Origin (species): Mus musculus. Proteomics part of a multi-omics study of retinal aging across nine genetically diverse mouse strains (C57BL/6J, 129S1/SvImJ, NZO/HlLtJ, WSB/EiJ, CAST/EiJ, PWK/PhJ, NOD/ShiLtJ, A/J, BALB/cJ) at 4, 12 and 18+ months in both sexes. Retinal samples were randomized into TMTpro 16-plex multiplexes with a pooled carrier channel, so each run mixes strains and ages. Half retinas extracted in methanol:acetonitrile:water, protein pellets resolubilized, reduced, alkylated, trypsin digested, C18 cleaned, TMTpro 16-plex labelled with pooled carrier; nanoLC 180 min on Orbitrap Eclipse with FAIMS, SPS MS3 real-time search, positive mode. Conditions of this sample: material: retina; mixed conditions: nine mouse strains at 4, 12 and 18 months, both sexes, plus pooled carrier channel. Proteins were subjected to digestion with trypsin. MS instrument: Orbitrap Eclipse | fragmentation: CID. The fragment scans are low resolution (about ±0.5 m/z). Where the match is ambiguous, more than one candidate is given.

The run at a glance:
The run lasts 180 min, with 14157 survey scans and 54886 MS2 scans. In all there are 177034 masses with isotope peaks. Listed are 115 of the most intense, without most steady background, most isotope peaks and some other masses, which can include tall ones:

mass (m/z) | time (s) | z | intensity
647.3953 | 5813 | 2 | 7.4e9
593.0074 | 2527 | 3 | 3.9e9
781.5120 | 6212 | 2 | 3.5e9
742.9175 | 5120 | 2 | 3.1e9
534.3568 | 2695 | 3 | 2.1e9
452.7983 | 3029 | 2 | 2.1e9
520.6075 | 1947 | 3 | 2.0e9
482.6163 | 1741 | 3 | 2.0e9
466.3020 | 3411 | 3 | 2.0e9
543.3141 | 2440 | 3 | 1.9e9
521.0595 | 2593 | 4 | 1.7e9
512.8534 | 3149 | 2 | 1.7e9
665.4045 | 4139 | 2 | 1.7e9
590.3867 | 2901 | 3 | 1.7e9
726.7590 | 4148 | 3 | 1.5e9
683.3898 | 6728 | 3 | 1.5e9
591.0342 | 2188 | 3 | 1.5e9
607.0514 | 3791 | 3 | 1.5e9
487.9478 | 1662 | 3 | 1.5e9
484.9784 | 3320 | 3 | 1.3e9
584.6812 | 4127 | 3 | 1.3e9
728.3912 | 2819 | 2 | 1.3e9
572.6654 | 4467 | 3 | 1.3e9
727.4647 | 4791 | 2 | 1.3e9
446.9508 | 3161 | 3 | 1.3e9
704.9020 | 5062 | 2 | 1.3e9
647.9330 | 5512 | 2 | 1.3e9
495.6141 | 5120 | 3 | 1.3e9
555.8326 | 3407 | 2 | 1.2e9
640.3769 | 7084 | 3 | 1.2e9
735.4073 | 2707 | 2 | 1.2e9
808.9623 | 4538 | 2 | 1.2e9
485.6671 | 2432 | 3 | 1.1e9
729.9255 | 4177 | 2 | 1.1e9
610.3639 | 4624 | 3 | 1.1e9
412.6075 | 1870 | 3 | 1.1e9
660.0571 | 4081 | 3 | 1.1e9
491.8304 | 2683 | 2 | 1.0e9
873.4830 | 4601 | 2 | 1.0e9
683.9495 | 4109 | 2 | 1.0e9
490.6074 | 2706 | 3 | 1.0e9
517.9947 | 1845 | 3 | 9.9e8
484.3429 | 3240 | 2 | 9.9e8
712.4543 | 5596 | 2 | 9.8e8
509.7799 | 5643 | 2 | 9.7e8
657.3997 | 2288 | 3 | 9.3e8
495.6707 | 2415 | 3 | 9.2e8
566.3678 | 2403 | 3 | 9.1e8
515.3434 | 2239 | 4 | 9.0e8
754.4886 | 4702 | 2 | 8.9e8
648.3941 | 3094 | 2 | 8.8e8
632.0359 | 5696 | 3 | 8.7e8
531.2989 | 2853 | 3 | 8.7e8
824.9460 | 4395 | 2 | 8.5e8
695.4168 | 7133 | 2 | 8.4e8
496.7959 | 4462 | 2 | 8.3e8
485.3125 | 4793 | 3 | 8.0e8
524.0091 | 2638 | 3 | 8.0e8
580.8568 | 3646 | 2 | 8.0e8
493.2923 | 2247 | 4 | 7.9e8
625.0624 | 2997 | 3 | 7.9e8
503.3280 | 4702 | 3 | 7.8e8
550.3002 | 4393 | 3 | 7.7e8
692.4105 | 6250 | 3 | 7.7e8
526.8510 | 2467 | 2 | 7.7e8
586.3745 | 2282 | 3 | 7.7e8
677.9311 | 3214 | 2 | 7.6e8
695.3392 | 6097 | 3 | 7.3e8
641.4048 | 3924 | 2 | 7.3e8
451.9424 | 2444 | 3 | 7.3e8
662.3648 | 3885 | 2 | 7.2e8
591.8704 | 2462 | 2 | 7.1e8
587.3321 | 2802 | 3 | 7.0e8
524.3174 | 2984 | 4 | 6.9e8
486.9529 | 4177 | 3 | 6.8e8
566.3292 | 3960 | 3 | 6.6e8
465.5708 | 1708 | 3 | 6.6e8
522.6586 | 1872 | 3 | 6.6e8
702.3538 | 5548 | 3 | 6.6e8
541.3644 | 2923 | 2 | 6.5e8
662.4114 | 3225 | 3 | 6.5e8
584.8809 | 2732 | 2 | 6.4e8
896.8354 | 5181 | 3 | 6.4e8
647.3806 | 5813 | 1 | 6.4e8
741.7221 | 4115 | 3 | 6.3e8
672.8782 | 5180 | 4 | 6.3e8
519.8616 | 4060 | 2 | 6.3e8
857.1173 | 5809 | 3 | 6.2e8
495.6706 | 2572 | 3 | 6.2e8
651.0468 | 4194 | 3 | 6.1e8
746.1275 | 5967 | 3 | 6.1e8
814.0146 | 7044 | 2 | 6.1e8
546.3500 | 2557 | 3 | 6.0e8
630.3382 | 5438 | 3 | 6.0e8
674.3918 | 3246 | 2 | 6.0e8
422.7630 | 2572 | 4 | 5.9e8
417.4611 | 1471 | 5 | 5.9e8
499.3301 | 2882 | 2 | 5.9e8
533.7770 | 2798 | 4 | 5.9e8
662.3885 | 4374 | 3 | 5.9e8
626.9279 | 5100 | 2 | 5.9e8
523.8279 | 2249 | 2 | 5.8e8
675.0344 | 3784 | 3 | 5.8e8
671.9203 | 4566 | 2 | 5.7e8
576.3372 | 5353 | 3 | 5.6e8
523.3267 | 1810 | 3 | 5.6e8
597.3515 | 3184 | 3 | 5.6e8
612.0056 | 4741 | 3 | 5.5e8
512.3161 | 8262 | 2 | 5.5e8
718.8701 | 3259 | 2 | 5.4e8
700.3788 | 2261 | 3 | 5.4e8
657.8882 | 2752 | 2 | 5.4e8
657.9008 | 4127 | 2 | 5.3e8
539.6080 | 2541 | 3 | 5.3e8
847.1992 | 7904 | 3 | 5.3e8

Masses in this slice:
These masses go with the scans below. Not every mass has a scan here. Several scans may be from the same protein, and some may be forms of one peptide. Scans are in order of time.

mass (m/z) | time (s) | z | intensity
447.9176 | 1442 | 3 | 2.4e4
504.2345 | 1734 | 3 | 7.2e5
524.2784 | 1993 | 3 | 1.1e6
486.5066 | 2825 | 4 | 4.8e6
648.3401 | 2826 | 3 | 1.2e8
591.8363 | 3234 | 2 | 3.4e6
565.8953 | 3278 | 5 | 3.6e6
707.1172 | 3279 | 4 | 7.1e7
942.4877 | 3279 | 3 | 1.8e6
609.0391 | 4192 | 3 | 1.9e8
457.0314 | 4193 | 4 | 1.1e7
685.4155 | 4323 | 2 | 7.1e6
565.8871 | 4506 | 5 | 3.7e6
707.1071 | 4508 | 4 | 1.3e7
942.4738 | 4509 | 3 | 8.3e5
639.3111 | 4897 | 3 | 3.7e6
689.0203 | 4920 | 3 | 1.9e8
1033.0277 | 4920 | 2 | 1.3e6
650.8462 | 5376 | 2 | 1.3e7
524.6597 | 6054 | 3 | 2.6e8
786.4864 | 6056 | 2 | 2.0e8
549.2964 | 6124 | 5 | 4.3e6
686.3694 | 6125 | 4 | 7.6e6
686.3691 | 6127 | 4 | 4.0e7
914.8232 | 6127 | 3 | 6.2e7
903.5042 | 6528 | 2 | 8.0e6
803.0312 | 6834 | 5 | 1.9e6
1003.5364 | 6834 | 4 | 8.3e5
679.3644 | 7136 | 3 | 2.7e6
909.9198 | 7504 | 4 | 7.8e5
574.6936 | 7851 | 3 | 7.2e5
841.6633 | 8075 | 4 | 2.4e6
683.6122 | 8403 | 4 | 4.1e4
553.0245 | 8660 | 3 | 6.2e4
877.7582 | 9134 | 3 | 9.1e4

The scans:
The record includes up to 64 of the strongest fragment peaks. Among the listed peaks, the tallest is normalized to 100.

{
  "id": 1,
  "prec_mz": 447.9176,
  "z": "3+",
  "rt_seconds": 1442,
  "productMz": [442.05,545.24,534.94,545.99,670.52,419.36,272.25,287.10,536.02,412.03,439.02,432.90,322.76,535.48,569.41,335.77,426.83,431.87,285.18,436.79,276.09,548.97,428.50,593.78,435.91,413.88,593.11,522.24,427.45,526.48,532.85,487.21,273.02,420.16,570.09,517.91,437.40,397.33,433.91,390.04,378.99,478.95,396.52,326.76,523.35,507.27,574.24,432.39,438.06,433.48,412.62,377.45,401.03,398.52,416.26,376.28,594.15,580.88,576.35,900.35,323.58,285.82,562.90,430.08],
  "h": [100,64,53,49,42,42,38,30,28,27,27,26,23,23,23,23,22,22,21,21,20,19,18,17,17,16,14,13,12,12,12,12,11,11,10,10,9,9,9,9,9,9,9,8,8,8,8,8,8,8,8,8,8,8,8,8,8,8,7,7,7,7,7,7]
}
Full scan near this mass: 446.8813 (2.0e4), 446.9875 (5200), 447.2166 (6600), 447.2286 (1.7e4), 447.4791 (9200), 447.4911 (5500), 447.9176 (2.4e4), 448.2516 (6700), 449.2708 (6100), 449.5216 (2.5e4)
Sequences that fit:
1) (tmtpro)-HMVTHTGVR (prob. 0.95)
Protein: Zinc finger and BTB domain-containing protein 45 (Zbtb45, Q52KG4) (or a close relative)
Peak labels: 432.39 = y4; 569.41 = y5 +H; 285.18 = y5^2; 670.52 = y6 +T; 335.77 = y6^2; 900.35 = y8 +MV; 287.10 = b2^2 +(tmtpro)-HM; 534.94 = b7^2; 376.28 = y7-18^2; 545.24 = a2

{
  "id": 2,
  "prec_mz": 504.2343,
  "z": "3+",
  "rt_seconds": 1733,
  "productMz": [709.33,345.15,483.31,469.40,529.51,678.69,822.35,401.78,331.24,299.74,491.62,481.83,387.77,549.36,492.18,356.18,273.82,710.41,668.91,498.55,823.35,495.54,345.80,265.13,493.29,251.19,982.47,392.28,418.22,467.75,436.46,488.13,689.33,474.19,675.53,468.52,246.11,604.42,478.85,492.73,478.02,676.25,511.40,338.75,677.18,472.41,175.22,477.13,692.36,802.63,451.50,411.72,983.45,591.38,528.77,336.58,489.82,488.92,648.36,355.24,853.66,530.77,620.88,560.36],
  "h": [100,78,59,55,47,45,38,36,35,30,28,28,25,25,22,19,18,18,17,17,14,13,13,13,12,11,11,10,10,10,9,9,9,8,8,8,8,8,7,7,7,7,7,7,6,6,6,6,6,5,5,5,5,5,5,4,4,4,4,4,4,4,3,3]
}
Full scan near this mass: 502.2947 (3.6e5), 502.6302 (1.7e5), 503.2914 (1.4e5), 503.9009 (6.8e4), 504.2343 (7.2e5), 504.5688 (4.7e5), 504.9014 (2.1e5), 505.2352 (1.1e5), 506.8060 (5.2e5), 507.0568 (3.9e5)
Sequences that fit:
1) (tmtpro)-SHC(cam)IC(cam)MNER (prob. 0.99)
Protein: Alpha-2-macroglobulin-P (A2m, Q6GQT1)
Peak labels: 175.22 = y1 +R; 418.22 = y3 +NE; 549.36 = y4 +M; 709.33 = y5 +C(cam); 355.24 = y5^2; 822.35 = y6 +I; 411.72 = y6^2; 982.47 = y7 +C(cam); 491.62 = y7^2; 560.36 = y8^2 +H; 392.28 = b1 +(tmtpro)-S; 529.51 = b2 +H; 265.13 = b2^2; 689.33 = b3 +C(cam); 345.15 = b3^2; 802.63 = b4 +I; 401.78 = b4^2; 481.83 = b5^2 +C(cam); 604.42 = b7^2 +MN; 668.91 = b8^2 +E; 692.36 = y5-17; 511.40 = b2-18; 498.55 = precursor-18^3; 710.41 = y5 M+1; 823.35 = y6 M+1; 983.45 = y7 M+1

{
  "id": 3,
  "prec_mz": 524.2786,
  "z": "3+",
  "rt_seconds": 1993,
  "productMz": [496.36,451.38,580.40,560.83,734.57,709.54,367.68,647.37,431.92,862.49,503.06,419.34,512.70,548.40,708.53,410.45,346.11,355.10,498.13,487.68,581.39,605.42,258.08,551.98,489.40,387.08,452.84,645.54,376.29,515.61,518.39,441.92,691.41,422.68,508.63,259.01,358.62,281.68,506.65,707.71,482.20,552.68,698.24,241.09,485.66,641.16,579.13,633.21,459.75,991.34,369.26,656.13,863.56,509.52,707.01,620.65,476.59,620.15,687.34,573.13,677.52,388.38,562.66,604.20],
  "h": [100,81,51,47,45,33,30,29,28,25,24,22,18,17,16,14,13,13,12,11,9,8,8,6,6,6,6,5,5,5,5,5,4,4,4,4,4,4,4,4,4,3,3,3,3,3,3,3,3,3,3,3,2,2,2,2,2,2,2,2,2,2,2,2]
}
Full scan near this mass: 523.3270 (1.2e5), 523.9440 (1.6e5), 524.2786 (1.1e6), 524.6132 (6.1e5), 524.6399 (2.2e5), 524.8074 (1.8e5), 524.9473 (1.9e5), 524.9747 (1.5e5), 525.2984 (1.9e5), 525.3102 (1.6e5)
Sequences that fit:
1) (tmtpro)-GDAGEQEEK(tmtpro) (prob. 0.99)
Protein: Uncharacterized protein KIAA0513 (Kiaa0513, Q8R0A7)
Peak labels: 451.38 = y1 +K(tmtpro); 580.40 = y2 +E; 709.54 = y3 +E; 419.34 = y4^2 +Q; 512.70 = y6^2 +GE; 548.40 = b3 +(tmtpro)-GDA; 734.57 = b5 +GE; 367.68 = b5^2; 862.49 = b6 +Q; 431.92 = b6^2; 496.36 = b7^2 +E; 560.83 = b8^2 +E; 410.45 = y4-18^2; 605.42 = b4 or y8^2; 581.39 = y2 M+1; 863.56 = b6 M+1

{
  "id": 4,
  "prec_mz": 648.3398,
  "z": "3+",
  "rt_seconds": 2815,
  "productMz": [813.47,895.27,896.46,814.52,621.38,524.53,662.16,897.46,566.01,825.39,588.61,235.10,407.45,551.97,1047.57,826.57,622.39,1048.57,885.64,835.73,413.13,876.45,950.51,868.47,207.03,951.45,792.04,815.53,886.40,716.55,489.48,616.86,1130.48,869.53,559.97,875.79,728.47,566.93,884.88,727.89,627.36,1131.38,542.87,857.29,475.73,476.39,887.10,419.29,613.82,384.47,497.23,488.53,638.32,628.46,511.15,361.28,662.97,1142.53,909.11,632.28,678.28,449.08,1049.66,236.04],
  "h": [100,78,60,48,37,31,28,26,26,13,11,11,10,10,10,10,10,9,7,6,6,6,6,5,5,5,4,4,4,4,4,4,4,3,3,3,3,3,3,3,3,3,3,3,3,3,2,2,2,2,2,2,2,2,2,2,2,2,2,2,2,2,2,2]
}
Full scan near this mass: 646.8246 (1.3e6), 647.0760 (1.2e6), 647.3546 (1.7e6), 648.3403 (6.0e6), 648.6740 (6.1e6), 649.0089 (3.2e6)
Sequences that fit:
1) (tmtpro)-NSDFGAPHPQVQSVR (prob. 0.99)
Protein: Beta-crystallin B2 (Crybb2, P62696)
Peak labels: 361.28 = y3 +SVR; 716.55 = y6 +QVQ; 813.47 = y7 +P; 407.45 = y7^2; 950.51 = y8 +H; 475.73 = y8^2; 1047.57 = y9 +P; 524.53 = y9^2; 559.97 = y10^2 +A; 588.61 = y11^2 +G; 662.16 = y12^2 +F; 419.29 = b1 +(tmtpro)-N; 621.38 = b3 +SD; 825.39 = b5 +FG; 497.23 = b7^2 +AP; 1130.48 = b8 +H; 566.01 = b8^2; 727.89 = b11^2 +PQV; 792.04 = b12^2 +Q; 884.88 = b14^2 +SV; 868.47 = a6; 622.39 = b3 M+1; 814.52 = y7 M+1; 1131.38 = b8 M+1

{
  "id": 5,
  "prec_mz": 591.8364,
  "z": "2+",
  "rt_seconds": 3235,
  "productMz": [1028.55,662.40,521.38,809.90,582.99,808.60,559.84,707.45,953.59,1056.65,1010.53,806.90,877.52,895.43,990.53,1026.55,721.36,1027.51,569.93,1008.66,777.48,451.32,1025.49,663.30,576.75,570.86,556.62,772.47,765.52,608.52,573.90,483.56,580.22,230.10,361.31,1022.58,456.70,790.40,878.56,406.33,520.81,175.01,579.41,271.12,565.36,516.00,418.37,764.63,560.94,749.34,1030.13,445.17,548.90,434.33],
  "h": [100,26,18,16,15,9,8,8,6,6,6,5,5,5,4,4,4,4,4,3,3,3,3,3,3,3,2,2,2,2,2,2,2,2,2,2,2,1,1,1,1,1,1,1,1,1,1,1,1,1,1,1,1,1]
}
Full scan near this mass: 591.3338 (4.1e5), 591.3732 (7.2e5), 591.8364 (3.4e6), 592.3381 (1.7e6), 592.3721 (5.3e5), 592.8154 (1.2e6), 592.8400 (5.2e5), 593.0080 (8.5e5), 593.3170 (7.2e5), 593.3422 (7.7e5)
Sequences that fit:
1) (tmtpro)-TDSLSSLR (prob. 0.99)
Protein: Beta-crystallin B2 (Crybb2, P62696)
Peak labels: 662.40 = y6; 777.48 = y7 +D; 521.38 = b2 +(tmtpro)-TD; 608.52 = b3 +S; 721.36 = b4 +L; 808.60 = b5 +S; 895.43 = b6 +S; 1008.66 = b7 +L; 877.52 = b6-18; 990.53 = b7-18; 582.99 = precursor-18^2; 663.30 = y6 M+1; 878.56 = b6-18 M+1

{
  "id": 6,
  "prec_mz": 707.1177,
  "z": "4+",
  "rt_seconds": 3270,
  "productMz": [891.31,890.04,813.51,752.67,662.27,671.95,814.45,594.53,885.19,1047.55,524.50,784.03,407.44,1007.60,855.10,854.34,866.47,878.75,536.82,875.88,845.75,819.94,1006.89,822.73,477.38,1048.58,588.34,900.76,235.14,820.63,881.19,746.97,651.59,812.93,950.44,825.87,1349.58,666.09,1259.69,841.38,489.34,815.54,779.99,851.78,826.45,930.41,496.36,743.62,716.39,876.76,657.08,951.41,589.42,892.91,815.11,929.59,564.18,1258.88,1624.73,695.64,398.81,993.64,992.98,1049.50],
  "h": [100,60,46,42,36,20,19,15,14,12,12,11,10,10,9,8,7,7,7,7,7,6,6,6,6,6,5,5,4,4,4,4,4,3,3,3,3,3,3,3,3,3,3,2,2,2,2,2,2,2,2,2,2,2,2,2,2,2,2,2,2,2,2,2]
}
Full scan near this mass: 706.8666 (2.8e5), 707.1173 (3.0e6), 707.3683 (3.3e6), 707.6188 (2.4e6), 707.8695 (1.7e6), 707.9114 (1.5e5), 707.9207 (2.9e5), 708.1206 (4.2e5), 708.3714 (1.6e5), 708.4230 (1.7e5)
Against scan 4, the neutral mass is about 882.44 Da heavier. The peaks in common include that scan's y6, y7, y7^2, y8, y9, y9^2 and y12^2.
Sequences that fit:
1) (tmtpro)-GDYK(tmtpro)DNSDFGAPHPQVQSVR (prob. 0.99)
Protein: Beta-crystallin B2 (Crybb2, P62696)
Peak labels: 489.34 = y4; 716.39 = y6 +QV; 813.51 = y7 +P; 407.44 = y7^2; 950.44 = y8 +H; 1047.55 = y9 +P; 524.50 = y9^2; 662.27 = y12^2 +FGA; 819.94 = y15^2 +NSD; 784.03 = y18^3 +YK(tmtpro)D; 477.38 = b2 +(tmtpro)-GD; 536.82 = b4^2 +YK(tmtpro); 594.53 = b5^2 +D; 651.59 = b6^2 +N; 752.67 = b8^2 +SD; 825.87 = b9^2 +F; 854.34 = b10^2 +G; 890.04 = b11^2 +A; 671.95 = b13^3 +PH; 814.45 = y7 M+1; 951.41 = y8 M+1; 1048.58 = y9 M+1

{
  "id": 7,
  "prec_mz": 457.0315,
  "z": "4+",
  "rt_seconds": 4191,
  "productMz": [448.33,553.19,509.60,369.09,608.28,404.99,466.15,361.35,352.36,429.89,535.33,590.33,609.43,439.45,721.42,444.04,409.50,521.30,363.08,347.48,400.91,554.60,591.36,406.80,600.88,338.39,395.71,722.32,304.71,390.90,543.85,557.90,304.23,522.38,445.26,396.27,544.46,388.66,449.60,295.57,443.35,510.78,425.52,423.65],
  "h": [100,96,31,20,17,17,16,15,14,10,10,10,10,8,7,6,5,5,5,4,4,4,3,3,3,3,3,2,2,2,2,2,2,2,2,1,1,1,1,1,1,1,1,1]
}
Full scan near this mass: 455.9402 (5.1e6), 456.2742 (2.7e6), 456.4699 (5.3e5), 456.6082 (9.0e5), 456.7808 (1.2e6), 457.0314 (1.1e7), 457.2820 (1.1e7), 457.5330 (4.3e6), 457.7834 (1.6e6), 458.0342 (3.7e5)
Relative to scan 5, the neutral mass is about 642.44 Da heavier. The peaks in common include scan 5's b2, b3 and b4.
Sequences that fit:
1) (tmtpro)-TDSLSSLRPIK(tmtpro) (prob. 0.99)
Protein: Beta-crystallin B2 (Crybb2, P62696)
Peak labels: 409.50 = y4^2; 466.15 = y5^2 +L; 509.60 = y6^2 +S; 553.19 = y7^2 +S; 369.09 = y7^3; 521.30 = b2 +(tmtpro)-TD; 608.28 = b3 +S; 721.42 = b4 +L; 361.35 = b4^2; 404.99 = b5^2 +S; 448.33 = b6^2 +S; 590.33 = b3-18; 395.71 = b5-18^2; 439.45 = b6-18^2; 522.38 = b2 M+1; 591.36 = b3-18 M+1; 722.32 = b4 M+1

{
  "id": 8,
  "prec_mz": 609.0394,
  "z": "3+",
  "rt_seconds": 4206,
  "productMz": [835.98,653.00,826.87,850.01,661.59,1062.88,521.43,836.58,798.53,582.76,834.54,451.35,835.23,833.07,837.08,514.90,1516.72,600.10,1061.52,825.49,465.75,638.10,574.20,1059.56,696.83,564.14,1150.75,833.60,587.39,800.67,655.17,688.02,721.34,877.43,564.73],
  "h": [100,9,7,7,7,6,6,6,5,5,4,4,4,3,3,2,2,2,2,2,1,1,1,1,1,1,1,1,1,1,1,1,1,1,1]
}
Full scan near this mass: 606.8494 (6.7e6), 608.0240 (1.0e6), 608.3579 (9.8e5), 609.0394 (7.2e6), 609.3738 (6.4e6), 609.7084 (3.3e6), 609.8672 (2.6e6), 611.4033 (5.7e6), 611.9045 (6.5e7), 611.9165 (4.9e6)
Sequences that fit:
1) (tmtpro)-TDSLSSLRPIK(tmtpro) (prob. 0.90)
Protein: Beta-crystallin B2 (Crybb2, P62696)
Peak labels: 451.35 = y1 +K(tmtpro); 661.59 = y3 +PI; 653.00 = y9^2; 521.43 = b2 +(tmtpro)-TD; 582.76 = b8^2

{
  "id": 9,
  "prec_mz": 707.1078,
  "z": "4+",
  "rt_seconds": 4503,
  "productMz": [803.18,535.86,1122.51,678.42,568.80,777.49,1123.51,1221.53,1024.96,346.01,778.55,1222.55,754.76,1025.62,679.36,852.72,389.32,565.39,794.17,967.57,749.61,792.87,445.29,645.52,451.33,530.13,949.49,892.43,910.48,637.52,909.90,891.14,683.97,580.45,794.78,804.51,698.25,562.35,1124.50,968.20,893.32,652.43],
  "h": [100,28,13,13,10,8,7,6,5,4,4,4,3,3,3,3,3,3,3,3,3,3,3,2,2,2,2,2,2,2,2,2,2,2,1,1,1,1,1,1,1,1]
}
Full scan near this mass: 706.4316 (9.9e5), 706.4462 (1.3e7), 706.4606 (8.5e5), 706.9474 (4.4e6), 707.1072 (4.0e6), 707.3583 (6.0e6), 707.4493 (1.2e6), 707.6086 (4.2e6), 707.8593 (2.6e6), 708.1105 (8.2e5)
Sequences that fit:
1) (tmtpro)-MEIVDDDVPSFHAHGYQEK(tmtpro) (prob. 0.99)
Protein: Beta-crystallin B2 (Crybb2, P62696)
Peak labels: 451.33 = y1 +K(tmtpro); 803.18 = y11^2; 535.86 = y11^3; 852.72 = y12^2 +V; 967.57 = y14^2 +DD; 1024.96 = y15^2 +D; 565.39 = b2 +(tmtpro)-ME; 678.42 = b3 +I; 777.49 = b4 +V; 892.43 = b5 +D; 1122.51 = b7 +DD; 1221.53 = b8 +V; 949.49 = b14^2; 568.80 = y7^2 or y12^3; 679.36 = b3 M+1; 778.55 = b4 M+1; 893.32 = b5 M+1; 1222.55 = b8 M+1

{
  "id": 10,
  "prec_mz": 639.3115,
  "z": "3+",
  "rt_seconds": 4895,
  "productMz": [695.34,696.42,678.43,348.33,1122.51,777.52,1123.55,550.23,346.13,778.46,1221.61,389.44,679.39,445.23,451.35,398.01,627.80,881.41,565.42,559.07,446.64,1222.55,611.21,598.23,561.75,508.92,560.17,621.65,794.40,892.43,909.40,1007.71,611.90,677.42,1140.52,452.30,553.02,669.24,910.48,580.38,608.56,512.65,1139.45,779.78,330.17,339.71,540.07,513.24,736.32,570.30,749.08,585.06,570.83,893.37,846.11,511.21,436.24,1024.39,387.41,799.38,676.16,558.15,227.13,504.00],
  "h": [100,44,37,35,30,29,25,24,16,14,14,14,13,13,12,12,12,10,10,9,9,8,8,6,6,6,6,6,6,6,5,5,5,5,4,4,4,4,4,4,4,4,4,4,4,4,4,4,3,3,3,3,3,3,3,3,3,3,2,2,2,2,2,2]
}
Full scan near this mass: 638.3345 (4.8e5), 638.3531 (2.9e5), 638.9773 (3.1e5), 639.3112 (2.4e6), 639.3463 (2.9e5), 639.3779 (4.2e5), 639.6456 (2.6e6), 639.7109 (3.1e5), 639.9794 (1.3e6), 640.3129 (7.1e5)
Compared with scan 9, the neutral mass is about 909.49 Da lighter. Recurring here: that scan's b2, b3, b4, b5, b7 and b8. Moved by the same mass, divided by the ion's charge: that scan's y11^2 to 348.33 (y6^2 here), y12^2 to 398.01 (y7^2 here), y14^2 to 512.65 (y9^2 here), y15^2 to 570.30 (y10^2 here).
Sequences that fit:
1) (tmtpro)-MEIVDDDVPSFHAH (prob. 0.99)
Protein: Beta-crystallin B2 (Crybb2, P62696)
Peak labels: 227.13 = y2 +AH; 511.21 = y4 +FH; 598.23 = y5 +S; 695.34 = y6 +P; 348.33 = y6^2; 794.40 = y7 +V; 398.01 = y7^2; 909.40 = y8 +D; 1024.39 = y9 +D; 512.65 = y9^2; 1139.45 = y10 +D; 570.30 = y10^2; 451.35 = y12^3 +IV; 436.24 = b1 +(tmtpro)-M; 565.42 = b2 +E; 678.43 = b3 +I; 777.52 = b4 +V; 389.44 = b4^2; 892.43 = b5 +D; 1122.51 = b7 +DD; 1221.61 = b8 +V; 881.41 = b13^2; 346.13 = y3-18; 677.42 = y6-18; 679.39 = b3 M+1; 696.42 = y6 M+1; 778.46 = b4 M+1; 893.37 = b5 M+1; 1123.55 = b7 M+1; 1222.55 = b8 M+1

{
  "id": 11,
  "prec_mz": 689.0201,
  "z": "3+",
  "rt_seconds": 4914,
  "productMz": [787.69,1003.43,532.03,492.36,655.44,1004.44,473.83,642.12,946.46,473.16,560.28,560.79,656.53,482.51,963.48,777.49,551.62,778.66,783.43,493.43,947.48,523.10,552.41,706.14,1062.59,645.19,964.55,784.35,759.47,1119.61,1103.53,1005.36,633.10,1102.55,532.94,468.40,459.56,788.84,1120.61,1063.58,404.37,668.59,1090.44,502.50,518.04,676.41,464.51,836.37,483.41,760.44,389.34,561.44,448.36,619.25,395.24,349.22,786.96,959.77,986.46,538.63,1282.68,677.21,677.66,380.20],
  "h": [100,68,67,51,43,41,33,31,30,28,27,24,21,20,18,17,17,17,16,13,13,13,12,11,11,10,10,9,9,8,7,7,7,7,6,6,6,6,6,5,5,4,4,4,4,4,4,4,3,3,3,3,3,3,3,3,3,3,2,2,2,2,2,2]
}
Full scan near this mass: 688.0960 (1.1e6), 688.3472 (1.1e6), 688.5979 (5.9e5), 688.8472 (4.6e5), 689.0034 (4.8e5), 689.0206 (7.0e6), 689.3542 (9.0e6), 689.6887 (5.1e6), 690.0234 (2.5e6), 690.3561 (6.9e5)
Sequences that fit:
1) (tmtpro)-VQSGTWVGYQYPGYR (prob. 0.99)
Protein: Beta-crystallin B2 (Crybb2, P62696)
Peak labels: 395.24 = y3 +GYR; 492.36 = y4 +P; 655.44 = y5 +Y; 783.43 = y6 +Q; 946.46 = y7 +Y; 473.83 = y7^2; 1003.43 = y8 +G; 1102.55 = y9 +V; 645.19 = y10^2 +W; 404.37 = b1 +(tmtpro)-V; 619.25 = b3 +QS; 676.41 = b4 +G; 777.49 = b5 +T; 963.48 = b6 +W; 482.51 = b6^2; 1062.59 = b7 +V; 532.03 = b7^2; 1119.61 = b8 +G; 560.28 = b8^2; 1282.68 = b9 +Y; 642.12 = b9^2; 706.14 = b10^2 +Q; 787.69 = b11^2 +Y; 986.46 = y8-17; 759.47 = b5-18; 523.10 = b7-18^2; 551.62 = y9^2 or b8-18^2; 493.43 = y4 M+1; 656.53 = y5 M+1; 784.35 = y6 M+1; 947.48 = y7 M+1; 964.55 = b6 M+1; 1004.44 = y8 M+1; 1063.58 = b7 M+1; 1120.61 = b8 M+1

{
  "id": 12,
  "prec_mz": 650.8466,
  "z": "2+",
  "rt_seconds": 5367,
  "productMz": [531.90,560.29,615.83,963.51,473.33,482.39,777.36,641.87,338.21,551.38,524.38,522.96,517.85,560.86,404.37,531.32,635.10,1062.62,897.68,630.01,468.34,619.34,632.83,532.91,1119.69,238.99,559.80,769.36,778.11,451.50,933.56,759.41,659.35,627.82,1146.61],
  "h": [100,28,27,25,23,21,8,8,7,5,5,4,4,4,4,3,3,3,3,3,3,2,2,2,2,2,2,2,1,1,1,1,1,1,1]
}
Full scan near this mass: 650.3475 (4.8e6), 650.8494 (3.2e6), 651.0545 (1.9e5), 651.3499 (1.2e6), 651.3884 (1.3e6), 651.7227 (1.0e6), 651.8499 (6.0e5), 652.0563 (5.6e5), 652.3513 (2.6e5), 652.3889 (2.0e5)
Compared with scan 11, this peptide measures about 764.36 Da lighter. The peaks in common include scan 11's b1, b3, b5, b6, b7 and b8. Shifted by that mass: scan 11's y8 to 238.99 (y2 here), y9 to 338.21 (y3 here).
Sequences that fit:
1) (tmtpro)-VQSGTWVGY (prob. 0.99)
Protein: Beta-crystallin B2 (Crybb2, P62696)
Peak labels: 238.99 = y2 +GY; 338.21 = y3 +V; 524.38 = y4 +W; 404.37 = b1 +(tmtpro)-V; 619.34 = b3 +QS; 777.36 = b5 +GT; 963.51 = b6 +W; 1062.62 = b7 +V; 1119.69 = b8 +G; 659.35 = b4-17; 759.41 = b5-18; 641.87 = precursor-18^2

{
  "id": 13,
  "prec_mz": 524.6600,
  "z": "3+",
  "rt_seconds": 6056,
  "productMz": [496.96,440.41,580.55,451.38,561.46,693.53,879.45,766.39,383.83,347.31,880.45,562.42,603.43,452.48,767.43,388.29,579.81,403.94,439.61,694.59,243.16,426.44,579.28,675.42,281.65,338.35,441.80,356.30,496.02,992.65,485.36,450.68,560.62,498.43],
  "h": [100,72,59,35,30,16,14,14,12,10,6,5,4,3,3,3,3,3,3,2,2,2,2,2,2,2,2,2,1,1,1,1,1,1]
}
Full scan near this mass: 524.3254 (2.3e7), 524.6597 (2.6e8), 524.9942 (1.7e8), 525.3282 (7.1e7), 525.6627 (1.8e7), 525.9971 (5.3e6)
Sequences that fit:
1) (tmtpro)-GLQYLLEK(tmtpro) (prob. 0.99)
Protein: Beta-crystallin B2 (Crybb2, P62696)
Peak labels: 451.38 = y1 +K(tmtpro); 580.55 = y2 +E; 693.53 = y3 +L; 347.31 = y3^2; 403.94 = y4^2 +L; 603.43 = b3 +(tmtpro)-GLQ; 766.39 = b4 +Y; 383.83 = b4^2; 879.45 = b5 +L; 440.41 = b5^2; 992.65 = b6 +L; 496.96 = b6^2; 561.46 = b7^2 +E; 452.48 = y1 M+1; 694.59 = y3 M+1; 767.43 = b4 M+1; 880.45 = b5 M+1

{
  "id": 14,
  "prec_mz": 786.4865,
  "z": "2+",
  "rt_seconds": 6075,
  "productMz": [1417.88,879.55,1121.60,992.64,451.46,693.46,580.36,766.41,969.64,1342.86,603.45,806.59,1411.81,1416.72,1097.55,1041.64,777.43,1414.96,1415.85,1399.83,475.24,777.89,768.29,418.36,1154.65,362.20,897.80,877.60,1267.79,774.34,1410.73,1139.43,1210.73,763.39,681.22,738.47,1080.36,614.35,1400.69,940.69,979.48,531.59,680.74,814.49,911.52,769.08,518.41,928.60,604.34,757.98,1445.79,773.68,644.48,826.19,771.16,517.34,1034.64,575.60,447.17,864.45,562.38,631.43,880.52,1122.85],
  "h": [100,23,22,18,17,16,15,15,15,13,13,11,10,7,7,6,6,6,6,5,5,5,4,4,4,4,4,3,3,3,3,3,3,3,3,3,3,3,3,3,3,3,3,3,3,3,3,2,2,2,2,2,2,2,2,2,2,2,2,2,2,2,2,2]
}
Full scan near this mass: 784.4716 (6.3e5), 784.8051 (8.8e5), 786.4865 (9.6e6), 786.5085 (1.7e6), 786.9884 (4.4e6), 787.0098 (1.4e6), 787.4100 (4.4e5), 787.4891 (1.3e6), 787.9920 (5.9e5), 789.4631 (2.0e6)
Same neutral mass as scan 13, in a different charge state and at about the same time. The peaks in common include that scan's b3, b4, b5, b6, y1, y2 and y3.
Sequences that fit:
1) (tmtpro)-GLQYLLEK(tmtpro) (prob. 0.99)
Protein: Beta-crystallin B2 (Crybb2, P62696)
Peak labels: 451.46 = y1 +K(tmtpro); 580.36 = y2 +E; 693.46 = y3 +L; 806.59 = y4 +L; 969.64 = y5 +Y; 1210.73 = y7 +LQ; 362.20 = b1 +(tmtpro)-G; 475.24 = b2 +L; 603.45 = b3 +Q; 766.41 = b4 +Y; 879.55 = b5 +L; 992.64 = b6 +L; 1121.60 = b7 +E; 562.38 = y2-18; 738.47 = a4; 604.34 = b3 M+1; 880.52 = b5 M+1

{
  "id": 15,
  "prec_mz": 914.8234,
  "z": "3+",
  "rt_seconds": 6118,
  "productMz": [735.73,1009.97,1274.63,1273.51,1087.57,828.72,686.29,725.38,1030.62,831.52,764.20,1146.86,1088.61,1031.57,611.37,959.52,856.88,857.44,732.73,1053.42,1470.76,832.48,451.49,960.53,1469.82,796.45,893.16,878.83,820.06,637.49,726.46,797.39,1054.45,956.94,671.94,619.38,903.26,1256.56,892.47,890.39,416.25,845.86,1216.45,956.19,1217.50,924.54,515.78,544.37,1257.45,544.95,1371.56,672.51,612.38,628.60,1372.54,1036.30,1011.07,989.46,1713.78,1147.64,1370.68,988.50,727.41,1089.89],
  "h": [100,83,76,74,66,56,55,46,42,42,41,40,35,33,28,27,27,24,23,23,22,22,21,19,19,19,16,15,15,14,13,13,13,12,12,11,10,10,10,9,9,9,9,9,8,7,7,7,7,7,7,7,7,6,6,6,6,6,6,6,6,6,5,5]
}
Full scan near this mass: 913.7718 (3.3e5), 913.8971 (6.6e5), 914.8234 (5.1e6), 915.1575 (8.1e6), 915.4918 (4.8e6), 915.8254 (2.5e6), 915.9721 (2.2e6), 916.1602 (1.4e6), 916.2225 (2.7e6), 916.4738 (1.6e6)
Sequences that fit:
1) (tmtpro)-AGSVLVQAGPWVGYEQANC(cam)K(tmtpro) (prob. 0.99)
Protein: Beta-crystallin B2 (Crybb2, P62696)
Peak labels: 451.49 = y1 +K(tmtpro); 611.37 = y2 +C(cam); 725.38 = y3 +N; 796.45 = y4 +A; 924.54 = y5 +Q; 1053.42 = y6 +E; 1216.45 = y7 +Y; 1273.51 = y8 +G; 637.49 = y8^2; 828.72 = y11^2 +PWV; 856.88 = y12^2 +G; 892.47 = y13^2 +A; 956.94 = y14^2 +Q; 619.38 = b4; 831.52 = b6 +LV; 959.52 = b7 +Q; 1030.62 = b8 +A; 515.78 = b8^2; 1087.57 = b9 +G; 544.37 = b9^2; 1370.68 = b11 +PW; 686.29 = b11^2; 1469.82 = b12 +V; 735.73 = b12^2; 764.20 = b13^2 +G; 845.86 = b14^2 +Y; 1009.97 = b17^2 +EQA; 1146.86 = b19^2 +NC(cam); 1256.56 = y8-17; 416.25 = b6^2 or b2-17; 612.38 = y2 M+1; 726.46 = y3 M+1; 832.48 = b6 M+1; 960.53 = b7 M+1; 1031.57 = b8 M+1; 1054.45 = y6 M+1; 1088.61 = b9 M+1; 1217.50 = y7 M+1; 1257.45 = y8-17 M+1

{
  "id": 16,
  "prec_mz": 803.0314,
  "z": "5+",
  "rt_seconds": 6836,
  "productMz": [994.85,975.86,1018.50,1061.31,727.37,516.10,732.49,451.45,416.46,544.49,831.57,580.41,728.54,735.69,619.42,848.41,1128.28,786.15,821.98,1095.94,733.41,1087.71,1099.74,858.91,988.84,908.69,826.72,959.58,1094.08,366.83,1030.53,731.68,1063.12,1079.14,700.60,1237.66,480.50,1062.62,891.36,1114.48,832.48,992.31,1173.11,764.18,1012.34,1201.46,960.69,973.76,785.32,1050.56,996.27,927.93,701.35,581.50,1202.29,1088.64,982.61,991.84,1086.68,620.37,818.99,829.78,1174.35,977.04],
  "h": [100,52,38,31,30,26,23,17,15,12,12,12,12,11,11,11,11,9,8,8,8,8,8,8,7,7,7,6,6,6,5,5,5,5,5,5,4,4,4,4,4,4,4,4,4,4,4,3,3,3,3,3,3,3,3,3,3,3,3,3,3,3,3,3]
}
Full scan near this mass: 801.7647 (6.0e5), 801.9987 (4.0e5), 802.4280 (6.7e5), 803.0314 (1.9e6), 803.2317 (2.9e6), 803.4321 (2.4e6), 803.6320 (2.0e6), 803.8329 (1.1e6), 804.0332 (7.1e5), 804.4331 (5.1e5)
Relative to scan 15, this peptide measures about 1268.67 Da heavier. The peaks in common include that scan's b4, b6, b7, b8^2, b9, b9^2, b12^2 and y1.
Sequences that fit:
1) (tmtpro)-AGSVLVQAGPWVGYEQANC(cam)K(tmtpro)GEQFVFEK(tmtpro) (prob. 0.90)
Protein: Beta-crystallin B2 (Crybb2, P62696)
Peak labels: 451.45 = y1 +K(tmtpro); 580.41 = y2 +E; 727.37 = y3 +F; 848.41 = y16^3; 975.86 = y19^3 +PWV; 994.85 = y20^3 +G; 1018.50 = y21^3 +A; 1061.31 = y22^3 +Q; 619.42 = b4; 732.49 = b5 +L; 831.57 = b6 +V; 416.46 = b6^2; 959.58 = b7 +Q; 516.10 = b8^2 +A; 1087.71 = b9 +G; 544.49 = b9^2; 735.69 = b12^2 +PWV; 581.50 = y2 M+1; 620.37 = b4 M+1; 728.54 = y3 M+1; 733.41 = b5 M+1; 832.48 = b6 M+1; 960.69 = b7 M+1; 1088.64 = b9 M+1

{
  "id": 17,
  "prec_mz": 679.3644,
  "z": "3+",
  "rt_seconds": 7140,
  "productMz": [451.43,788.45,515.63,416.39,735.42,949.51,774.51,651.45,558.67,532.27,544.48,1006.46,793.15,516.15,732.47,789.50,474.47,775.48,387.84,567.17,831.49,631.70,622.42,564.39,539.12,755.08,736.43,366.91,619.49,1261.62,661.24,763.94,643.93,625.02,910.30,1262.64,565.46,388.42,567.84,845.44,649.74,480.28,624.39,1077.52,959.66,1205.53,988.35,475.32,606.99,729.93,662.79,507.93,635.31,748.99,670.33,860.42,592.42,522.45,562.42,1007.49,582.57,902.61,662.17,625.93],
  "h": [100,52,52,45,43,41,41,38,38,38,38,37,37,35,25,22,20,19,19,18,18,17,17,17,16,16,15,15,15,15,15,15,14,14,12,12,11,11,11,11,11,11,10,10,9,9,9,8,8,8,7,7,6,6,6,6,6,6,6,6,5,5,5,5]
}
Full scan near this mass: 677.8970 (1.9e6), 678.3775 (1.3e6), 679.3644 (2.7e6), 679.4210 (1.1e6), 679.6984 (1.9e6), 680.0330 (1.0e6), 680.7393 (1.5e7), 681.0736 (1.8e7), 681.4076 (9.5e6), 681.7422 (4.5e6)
Compared with scan 15, this peptide measures about 706.38 Da lighter. Shared peaks include that scan's b4, b6, b7, b8^2, b9^2, b12^2, b13^2 and b14^2. Moved by the same mass: that scan's y8 to 567.17 (y5 here).
Sequences that fit:
1) (tmtpro)-AGSVLVQAGPWVGYEQA (prob. 0.90)
Protein: Beta-crystallin B2 (Crybb2, P62696)
Peak labels: 567.17 = y5; 949.51 = y8 +PWV; 1006.46 = y9 +G; 1077.52 = y10 +A; 1205.53 = y11 +Q; 619.49 = b4; 732.47 = b5 +L; 366.91 = b5^2; 831.49 = b6 +V; 416.39 = b6^2; 959.66 = b7 +Q; 515.63 = b8^2 +A; 544.48 = b9^2 +G; 735.42 = b12^2 +PWV; 763.94 = b13^2 +G; 845.44 = b14^2 +Y; 910.30 = b15^2 +E; 755.08 = b13-18^2; 1007.49 = y9 M+1

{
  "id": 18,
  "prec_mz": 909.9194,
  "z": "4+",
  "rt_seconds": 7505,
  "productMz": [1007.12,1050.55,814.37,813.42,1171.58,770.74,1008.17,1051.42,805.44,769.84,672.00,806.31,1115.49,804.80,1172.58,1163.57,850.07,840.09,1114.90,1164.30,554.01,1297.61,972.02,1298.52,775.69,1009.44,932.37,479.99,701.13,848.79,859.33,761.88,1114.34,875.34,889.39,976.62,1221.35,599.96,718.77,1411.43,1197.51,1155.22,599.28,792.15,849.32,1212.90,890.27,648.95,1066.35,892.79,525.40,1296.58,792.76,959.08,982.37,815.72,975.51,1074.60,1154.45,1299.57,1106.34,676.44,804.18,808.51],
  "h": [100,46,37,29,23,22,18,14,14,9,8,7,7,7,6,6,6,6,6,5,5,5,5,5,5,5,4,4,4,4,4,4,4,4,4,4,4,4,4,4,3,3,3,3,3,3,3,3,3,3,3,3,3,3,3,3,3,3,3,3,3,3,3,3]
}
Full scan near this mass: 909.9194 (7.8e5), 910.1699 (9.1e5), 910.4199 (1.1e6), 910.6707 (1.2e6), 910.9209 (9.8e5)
Sequences that fit:
1) (tmtpro)-EELETC(cam)MVNQSPGC(cam)PDYSILSFMGAFHGR (prob. 0.90)
Protein: 4-aminobutyrate aminotransferase, mitochondrial (Abat, P61922)
Peak labels: 1009.44 = y9; 814.37 = y22^3; 676.44 = b3 +(tmtpro)-EEL; 805.44 = b4 +E; 1197.51 = b7 +TC(cam)M; 1296.58 = b8 +V; 769.84 = b10^2 +NQ; 813.42 = b11^2 +S; 806.31 = b4 M+1

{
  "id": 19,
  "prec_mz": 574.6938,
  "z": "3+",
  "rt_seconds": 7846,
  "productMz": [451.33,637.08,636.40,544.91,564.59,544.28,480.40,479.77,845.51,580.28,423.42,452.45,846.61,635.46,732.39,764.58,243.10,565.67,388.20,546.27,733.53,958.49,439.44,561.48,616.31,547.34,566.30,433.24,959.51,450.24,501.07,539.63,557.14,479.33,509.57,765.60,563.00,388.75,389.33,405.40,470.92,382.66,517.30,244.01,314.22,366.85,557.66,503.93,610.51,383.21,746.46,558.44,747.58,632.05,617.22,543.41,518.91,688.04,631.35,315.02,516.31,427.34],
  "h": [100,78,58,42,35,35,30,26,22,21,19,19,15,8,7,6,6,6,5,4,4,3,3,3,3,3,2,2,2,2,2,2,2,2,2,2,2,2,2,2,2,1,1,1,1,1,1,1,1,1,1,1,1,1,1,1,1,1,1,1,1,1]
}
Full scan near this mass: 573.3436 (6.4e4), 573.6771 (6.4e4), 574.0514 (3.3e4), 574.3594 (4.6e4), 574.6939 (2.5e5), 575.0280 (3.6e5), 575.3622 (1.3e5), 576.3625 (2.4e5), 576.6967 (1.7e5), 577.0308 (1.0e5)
Sequences that fit:
1) (tmtpro)-QLDALLEALK(tmtpro) (prob. 0.99)
Protein: Laminin subunit beta-2 (Lamb2, Q61292)
Peak labels: 451.33 = y1 +K(tmtpro); 564.59 = y2 +L; 635.46 = y3 +A; 764.58 = y4 +E; 439.44 = y5^2 +L; 433.24 = b1 +(tmtpro)-Q; 546.27 = b2 +L; 732.39 = b4 +DA; 845.51 = b5 +L; 423.42 = b5^2; 958.49 = b6 +L; 479.77 = b6^2; 544.28 = b7^2 +E; 636.40 = b9^2 +AL; 452.45 = y1 M+1; 565.67 = y2 M+1; 733.53 = b4 M+1; 765.60 = y4 M+1; 846.61 = b5 M+1; 959.51 = b6 M+1

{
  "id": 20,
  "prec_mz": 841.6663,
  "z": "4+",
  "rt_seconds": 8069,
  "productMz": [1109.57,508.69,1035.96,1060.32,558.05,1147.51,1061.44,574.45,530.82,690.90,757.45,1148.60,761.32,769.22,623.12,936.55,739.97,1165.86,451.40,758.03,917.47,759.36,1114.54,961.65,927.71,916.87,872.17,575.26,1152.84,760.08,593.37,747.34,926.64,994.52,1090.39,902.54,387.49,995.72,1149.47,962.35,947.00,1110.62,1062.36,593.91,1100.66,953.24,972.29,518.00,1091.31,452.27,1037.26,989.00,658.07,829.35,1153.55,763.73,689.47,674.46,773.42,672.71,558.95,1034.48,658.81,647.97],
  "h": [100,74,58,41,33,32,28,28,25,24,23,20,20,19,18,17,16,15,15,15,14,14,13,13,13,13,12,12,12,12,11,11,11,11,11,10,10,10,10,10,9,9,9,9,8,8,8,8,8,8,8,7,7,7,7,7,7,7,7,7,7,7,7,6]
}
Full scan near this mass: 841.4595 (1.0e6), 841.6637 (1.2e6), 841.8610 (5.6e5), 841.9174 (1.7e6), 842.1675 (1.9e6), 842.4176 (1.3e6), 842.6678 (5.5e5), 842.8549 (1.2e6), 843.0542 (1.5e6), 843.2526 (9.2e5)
Sequences that fit:
1) (tmtpro)-QQLVELVAEQADLEQAFSPSDPDC(cam)VDR (prob. 0.90)
Protein: Apoptosis inhibitor 5 (Api5, O35841)
Peak labels: 761.32 = y6; 1060.32 = y9 +PSD; 530.82 = y9^2; 1147.51 = y10 +S; 574.45 = y10^2; 647.97 = y11^2 +F; 747.34 = y13^2 +QA; 961.65 = y17^2; 1090.39 = y19^2 +EQ; 674.46 = b3 +(tmtpro)-QQL; 773.42 = b4 +V; 902.54 = b5 +E; 1114.54 = b7 +LV; 558.05 = b7^2; 1035.96 = b16^2; 1109.57 = b17^2 +F; 1152.84 = b18^2 +S; 1061.44 = y9 M+1; 1148.60 = y10 M+1

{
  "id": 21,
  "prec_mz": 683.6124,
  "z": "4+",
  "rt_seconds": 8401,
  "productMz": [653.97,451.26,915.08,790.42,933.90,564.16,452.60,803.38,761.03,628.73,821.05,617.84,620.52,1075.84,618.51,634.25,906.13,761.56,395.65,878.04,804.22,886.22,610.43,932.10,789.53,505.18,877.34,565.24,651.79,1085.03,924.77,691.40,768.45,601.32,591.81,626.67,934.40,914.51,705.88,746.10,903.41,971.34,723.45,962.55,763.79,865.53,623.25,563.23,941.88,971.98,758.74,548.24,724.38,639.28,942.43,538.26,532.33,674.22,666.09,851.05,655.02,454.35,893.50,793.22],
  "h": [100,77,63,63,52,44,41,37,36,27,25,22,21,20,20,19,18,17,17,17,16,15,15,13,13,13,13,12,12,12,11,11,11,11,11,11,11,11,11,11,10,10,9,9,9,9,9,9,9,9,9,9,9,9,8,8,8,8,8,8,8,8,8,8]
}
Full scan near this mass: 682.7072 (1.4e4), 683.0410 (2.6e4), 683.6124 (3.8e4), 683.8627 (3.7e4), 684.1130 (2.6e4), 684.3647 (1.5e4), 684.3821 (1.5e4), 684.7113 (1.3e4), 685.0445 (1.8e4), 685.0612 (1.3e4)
Sequences that fit:
1) (tmtpro)-GDTLVLGDMDGNLNFWDLK(tmtpro) (prob. 0.99)
Protein: WD repeat-containing protein 11 (Wdr11, Q8K1X1)
Peak labels: 451.26 = y1 +K(tmtpro); 865.53 = y4 +WDL; 620.52 = y7^2 +LNF; 705.88 = y9^2 +GN; 915.08 = y13^2; 691.40 = b4; 790.42 = b5 +V; 903.41 = b6 +L; 803.38 = b13^2; 933.90 = b15^2 +NF; 942.43 = b7-18; 564.16 = y2 or y6^2

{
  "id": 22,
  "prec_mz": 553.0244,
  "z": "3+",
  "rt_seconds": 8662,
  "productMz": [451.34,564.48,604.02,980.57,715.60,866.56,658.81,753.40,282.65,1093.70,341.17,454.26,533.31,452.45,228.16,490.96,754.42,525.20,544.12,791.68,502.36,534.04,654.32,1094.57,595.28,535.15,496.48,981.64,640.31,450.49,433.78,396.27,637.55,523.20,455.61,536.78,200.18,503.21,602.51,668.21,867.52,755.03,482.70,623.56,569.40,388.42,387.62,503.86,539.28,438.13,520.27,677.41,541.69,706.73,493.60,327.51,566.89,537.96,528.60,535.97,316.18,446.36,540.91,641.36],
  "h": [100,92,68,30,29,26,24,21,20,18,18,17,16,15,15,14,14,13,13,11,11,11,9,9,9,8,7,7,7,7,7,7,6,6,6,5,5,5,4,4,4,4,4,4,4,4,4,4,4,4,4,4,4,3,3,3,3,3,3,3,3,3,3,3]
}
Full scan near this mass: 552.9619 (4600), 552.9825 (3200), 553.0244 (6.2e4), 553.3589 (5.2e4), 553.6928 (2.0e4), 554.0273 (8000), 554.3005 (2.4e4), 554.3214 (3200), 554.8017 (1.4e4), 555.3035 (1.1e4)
Sequences that fit:
1) NLLLAEVINIIK(tmtpro) (prob. 0.99)
Protein: 4-aminobutyrate aminotransferase, mitochondrial (Abat, P61922)
Peak labels: 451.34 = y1 +K(tmtpro); 564.48 = y2 +I; 282.65 = y2^2; 677.41 = y3 +I; 791.68 = y4 +N; 502.36 = y6^2 +VI; 566.89 = y7^2 +E; 602.51 = y8^2 +A; 658.81 = y9^2 +L; 715.60 = y10^2 +L; 228.16 = b2 +NL; 341.17 = b3 +L; 454.26 = b4 +L; 525.20 = b5 +A; 654.32 = b6 +E; 753.40 = b7 +V; 866.56 = b8 +I; 433.78 = b8^2; 980.57 = b9 +N; 490.96 = b9^2; 1093.70 = b10 +I; 604.02 = b11^2 +I; 200.18 = a2; 452.45 = y1 M+1; 867.52 = b8 M+1; 981.64 = b9 M+1; 1094.57 = b10 M+1

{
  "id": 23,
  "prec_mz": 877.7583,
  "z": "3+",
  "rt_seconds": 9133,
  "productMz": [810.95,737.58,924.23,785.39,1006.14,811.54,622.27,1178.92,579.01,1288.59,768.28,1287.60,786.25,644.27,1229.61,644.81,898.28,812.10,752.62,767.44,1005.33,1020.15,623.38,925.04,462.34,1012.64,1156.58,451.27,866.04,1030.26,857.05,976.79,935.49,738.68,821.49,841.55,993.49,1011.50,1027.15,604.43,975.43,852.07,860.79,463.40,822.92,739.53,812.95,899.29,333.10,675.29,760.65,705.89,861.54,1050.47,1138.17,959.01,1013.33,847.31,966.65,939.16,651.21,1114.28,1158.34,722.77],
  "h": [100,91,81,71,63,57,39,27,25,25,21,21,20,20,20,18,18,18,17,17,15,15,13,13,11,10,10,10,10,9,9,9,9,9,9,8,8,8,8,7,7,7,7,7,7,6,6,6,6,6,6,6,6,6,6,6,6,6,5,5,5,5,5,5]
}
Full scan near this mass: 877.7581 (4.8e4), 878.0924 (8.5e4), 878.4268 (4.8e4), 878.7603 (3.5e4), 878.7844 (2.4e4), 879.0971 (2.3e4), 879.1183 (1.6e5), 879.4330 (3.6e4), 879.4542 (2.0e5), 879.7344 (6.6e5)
Sequences that fit:
1) (tmtpro)-LADYPEYMWFLLYC(cam)EGTR (prob. 0.99)
Protein: 1-acyl-sn-glycerol-3-phosphate acyltransferase gamma (Agpat3, Q9D517)
Peak labels: 333.10 = y3 +GTR; 462.34 = y4 +E; 622.27 = y5 +C(cam); 785.39 = y6 +Y; 898.28 = y7 +L; 1011.50 = y8 +L; 604.43 = b3 +(tmtpro)-LAD; 767.44 = b4 +Y; 993.49 = b6 +PE; 1156.58 = b7 +Y; 1287.60 = b8 +M; 737.58 = b9^2 +W; 810.95 = b10^2 +F; 924.23 = b12^2 +LL; 1178.92 = b16^2; 768.28 = y6-17; 975.43 = b6-18; 623.38 = y5 M+1; 786.25 = y6 M+1; 899.29 = y7 M+1

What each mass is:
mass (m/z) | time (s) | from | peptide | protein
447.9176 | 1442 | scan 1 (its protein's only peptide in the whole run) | (tmtpro)-HMVTHTGVR | Zbtb45 (or a close relative) (rests on one peptide)
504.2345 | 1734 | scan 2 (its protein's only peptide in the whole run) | (tmtpro)-SHC(cam)IC(cam)MNER | A2m (rests on one peptide)
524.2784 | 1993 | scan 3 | (tmtpro)-GDAGEQEEK(tmtpro) | Kiaa0513
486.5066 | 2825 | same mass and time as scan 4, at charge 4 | (tmtpro)-NSDFGAPHPQVQSVR | Crybb2
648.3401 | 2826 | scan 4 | (tmtpro)-NSDFGAPHPQVQSVR | Crybb2
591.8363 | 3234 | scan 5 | (tmtpro)-TDSLSSLR | Crybb2
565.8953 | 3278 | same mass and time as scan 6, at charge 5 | (tmtpro)-GDYK(tmtpro)DNSDFGAPHPQVQSVR | Crybb2
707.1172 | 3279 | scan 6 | (tmtpro)-GDYK(tmtpro)DNSDFGAPHPQVQSVR | Crybb2
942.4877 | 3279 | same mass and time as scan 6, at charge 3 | (tmtpro)-GDYK(tmtpro)DNSDFGAPHPQVQSVR | Crybb2
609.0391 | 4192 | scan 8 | (tmtpro)-TDSLSSLRPIK(tmtpro) | Crybb2
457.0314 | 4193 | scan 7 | (tmtpro)-TDSLSSLRPIK(tmtpro) | Crybb2
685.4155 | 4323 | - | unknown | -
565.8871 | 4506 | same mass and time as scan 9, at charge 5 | (tmtpro)-MEIVDDDVPSFHAHGYQEK(tmtpro) | Crybb2
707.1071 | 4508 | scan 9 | (tmtpro)-MEIVDDDVPSFHAHGYQEK(tmtpro) | Crybb2
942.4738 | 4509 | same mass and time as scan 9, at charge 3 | (tmtpro)-MEIVDDDVPSFHAHGYQEK(tmtpro) | Crybb2
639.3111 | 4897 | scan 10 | (tmtpro)-MEIVDDDVPSFHAH | Crybb2
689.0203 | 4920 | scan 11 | (tmtpro)-VQSGTWVGYQYPGYR | Crybb2
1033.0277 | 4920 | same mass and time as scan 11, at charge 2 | (tmtpro)-VQSGTWVGYQYPGYR | Crybb2
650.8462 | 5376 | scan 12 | (tmtpro)-VQSGTWVGY | Crybb2
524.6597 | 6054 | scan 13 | (tmtpro)-GLQYLLEK(tmtpro) | Crybb2
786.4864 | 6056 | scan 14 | (tmtpro)-GLQYLLEK(tmtpro) | Crybb2
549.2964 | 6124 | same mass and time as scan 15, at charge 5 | (tmtpro)-AGSVLVQAGPWVGYEQANC(cam)K(tmtpro) | Crybb2
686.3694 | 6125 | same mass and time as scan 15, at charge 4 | (tmtpro)-AGSVLVQAGPWVGYEQANC(cam)K(tmtpro) | Crybb2
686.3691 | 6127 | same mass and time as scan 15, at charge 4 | (tmtpro)-AGSVLVQAGPWVGYEQANC(cam)K(tmtpro) | Crybb2
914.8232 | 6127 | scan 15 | (tmtpro)-AGSVLVQAGPWVGYEQANC(cam)K(tmtpro) | Crybb2
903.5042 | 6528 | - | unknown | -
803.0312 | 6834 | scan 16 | (tmtpro)-AGSVLVQAGPWVGYEQANC(cam)K(tmtpro)GEQFVFEK(tmtpro) | Crybb2
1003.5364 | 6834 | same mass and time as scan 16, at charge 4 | (tmtpro)-AGSVLVQAGPWVGYEQANC(cam)K(tmtpro)GEQFVFEK(tmtpro) | Crybb2
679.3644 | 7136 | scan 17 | (tmtpro)-AGSVLVQAGPWVGYEQA | Crybb2
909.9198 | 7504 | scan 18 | (tmtpro)-EELETC(cam)MVNQSPGC(cam)PDYSILSFMGAFHGR | Abat
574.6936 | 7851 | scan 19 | (tmtpro)-QLDALLEALK(tmtpro) | Lamb2
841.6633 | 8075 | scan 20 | (tmtpro)-QQLVELVAEQADLEQAFSPSDPDC(cam)VDR | Api5
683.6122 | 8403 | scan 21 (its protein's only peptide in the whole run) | (tmtpro)-GDTLVLGDMDGNLNFWDLK(tmtpro) | Wdr11 (rests on one peptide)
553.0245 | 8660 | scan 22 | NLLLAEVINIIK(tmtpro) | Abat
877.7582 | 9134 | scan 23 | (tmtpro)-LADYPEYMWFLLYC(cam)EGTR | Agpat3

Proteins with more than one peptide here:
- Scans 4, 5, 6, 7, 8, 9, 10, 11, 12, 13, 14, 15, 16 and 17: 12 peptides of Beta-crystallin B2 (Crybb2, P62696). These scans cover residues 49-76, 91-101, 122-140 and 146-188 of its 205 residues.
- Scans 18 and 22: 2 peptides of 4-aminobutyrate aminotransferase, mitochondrial (Abat, P61922). These scans cover residues 192-220 and 389-400 of its 500 residues.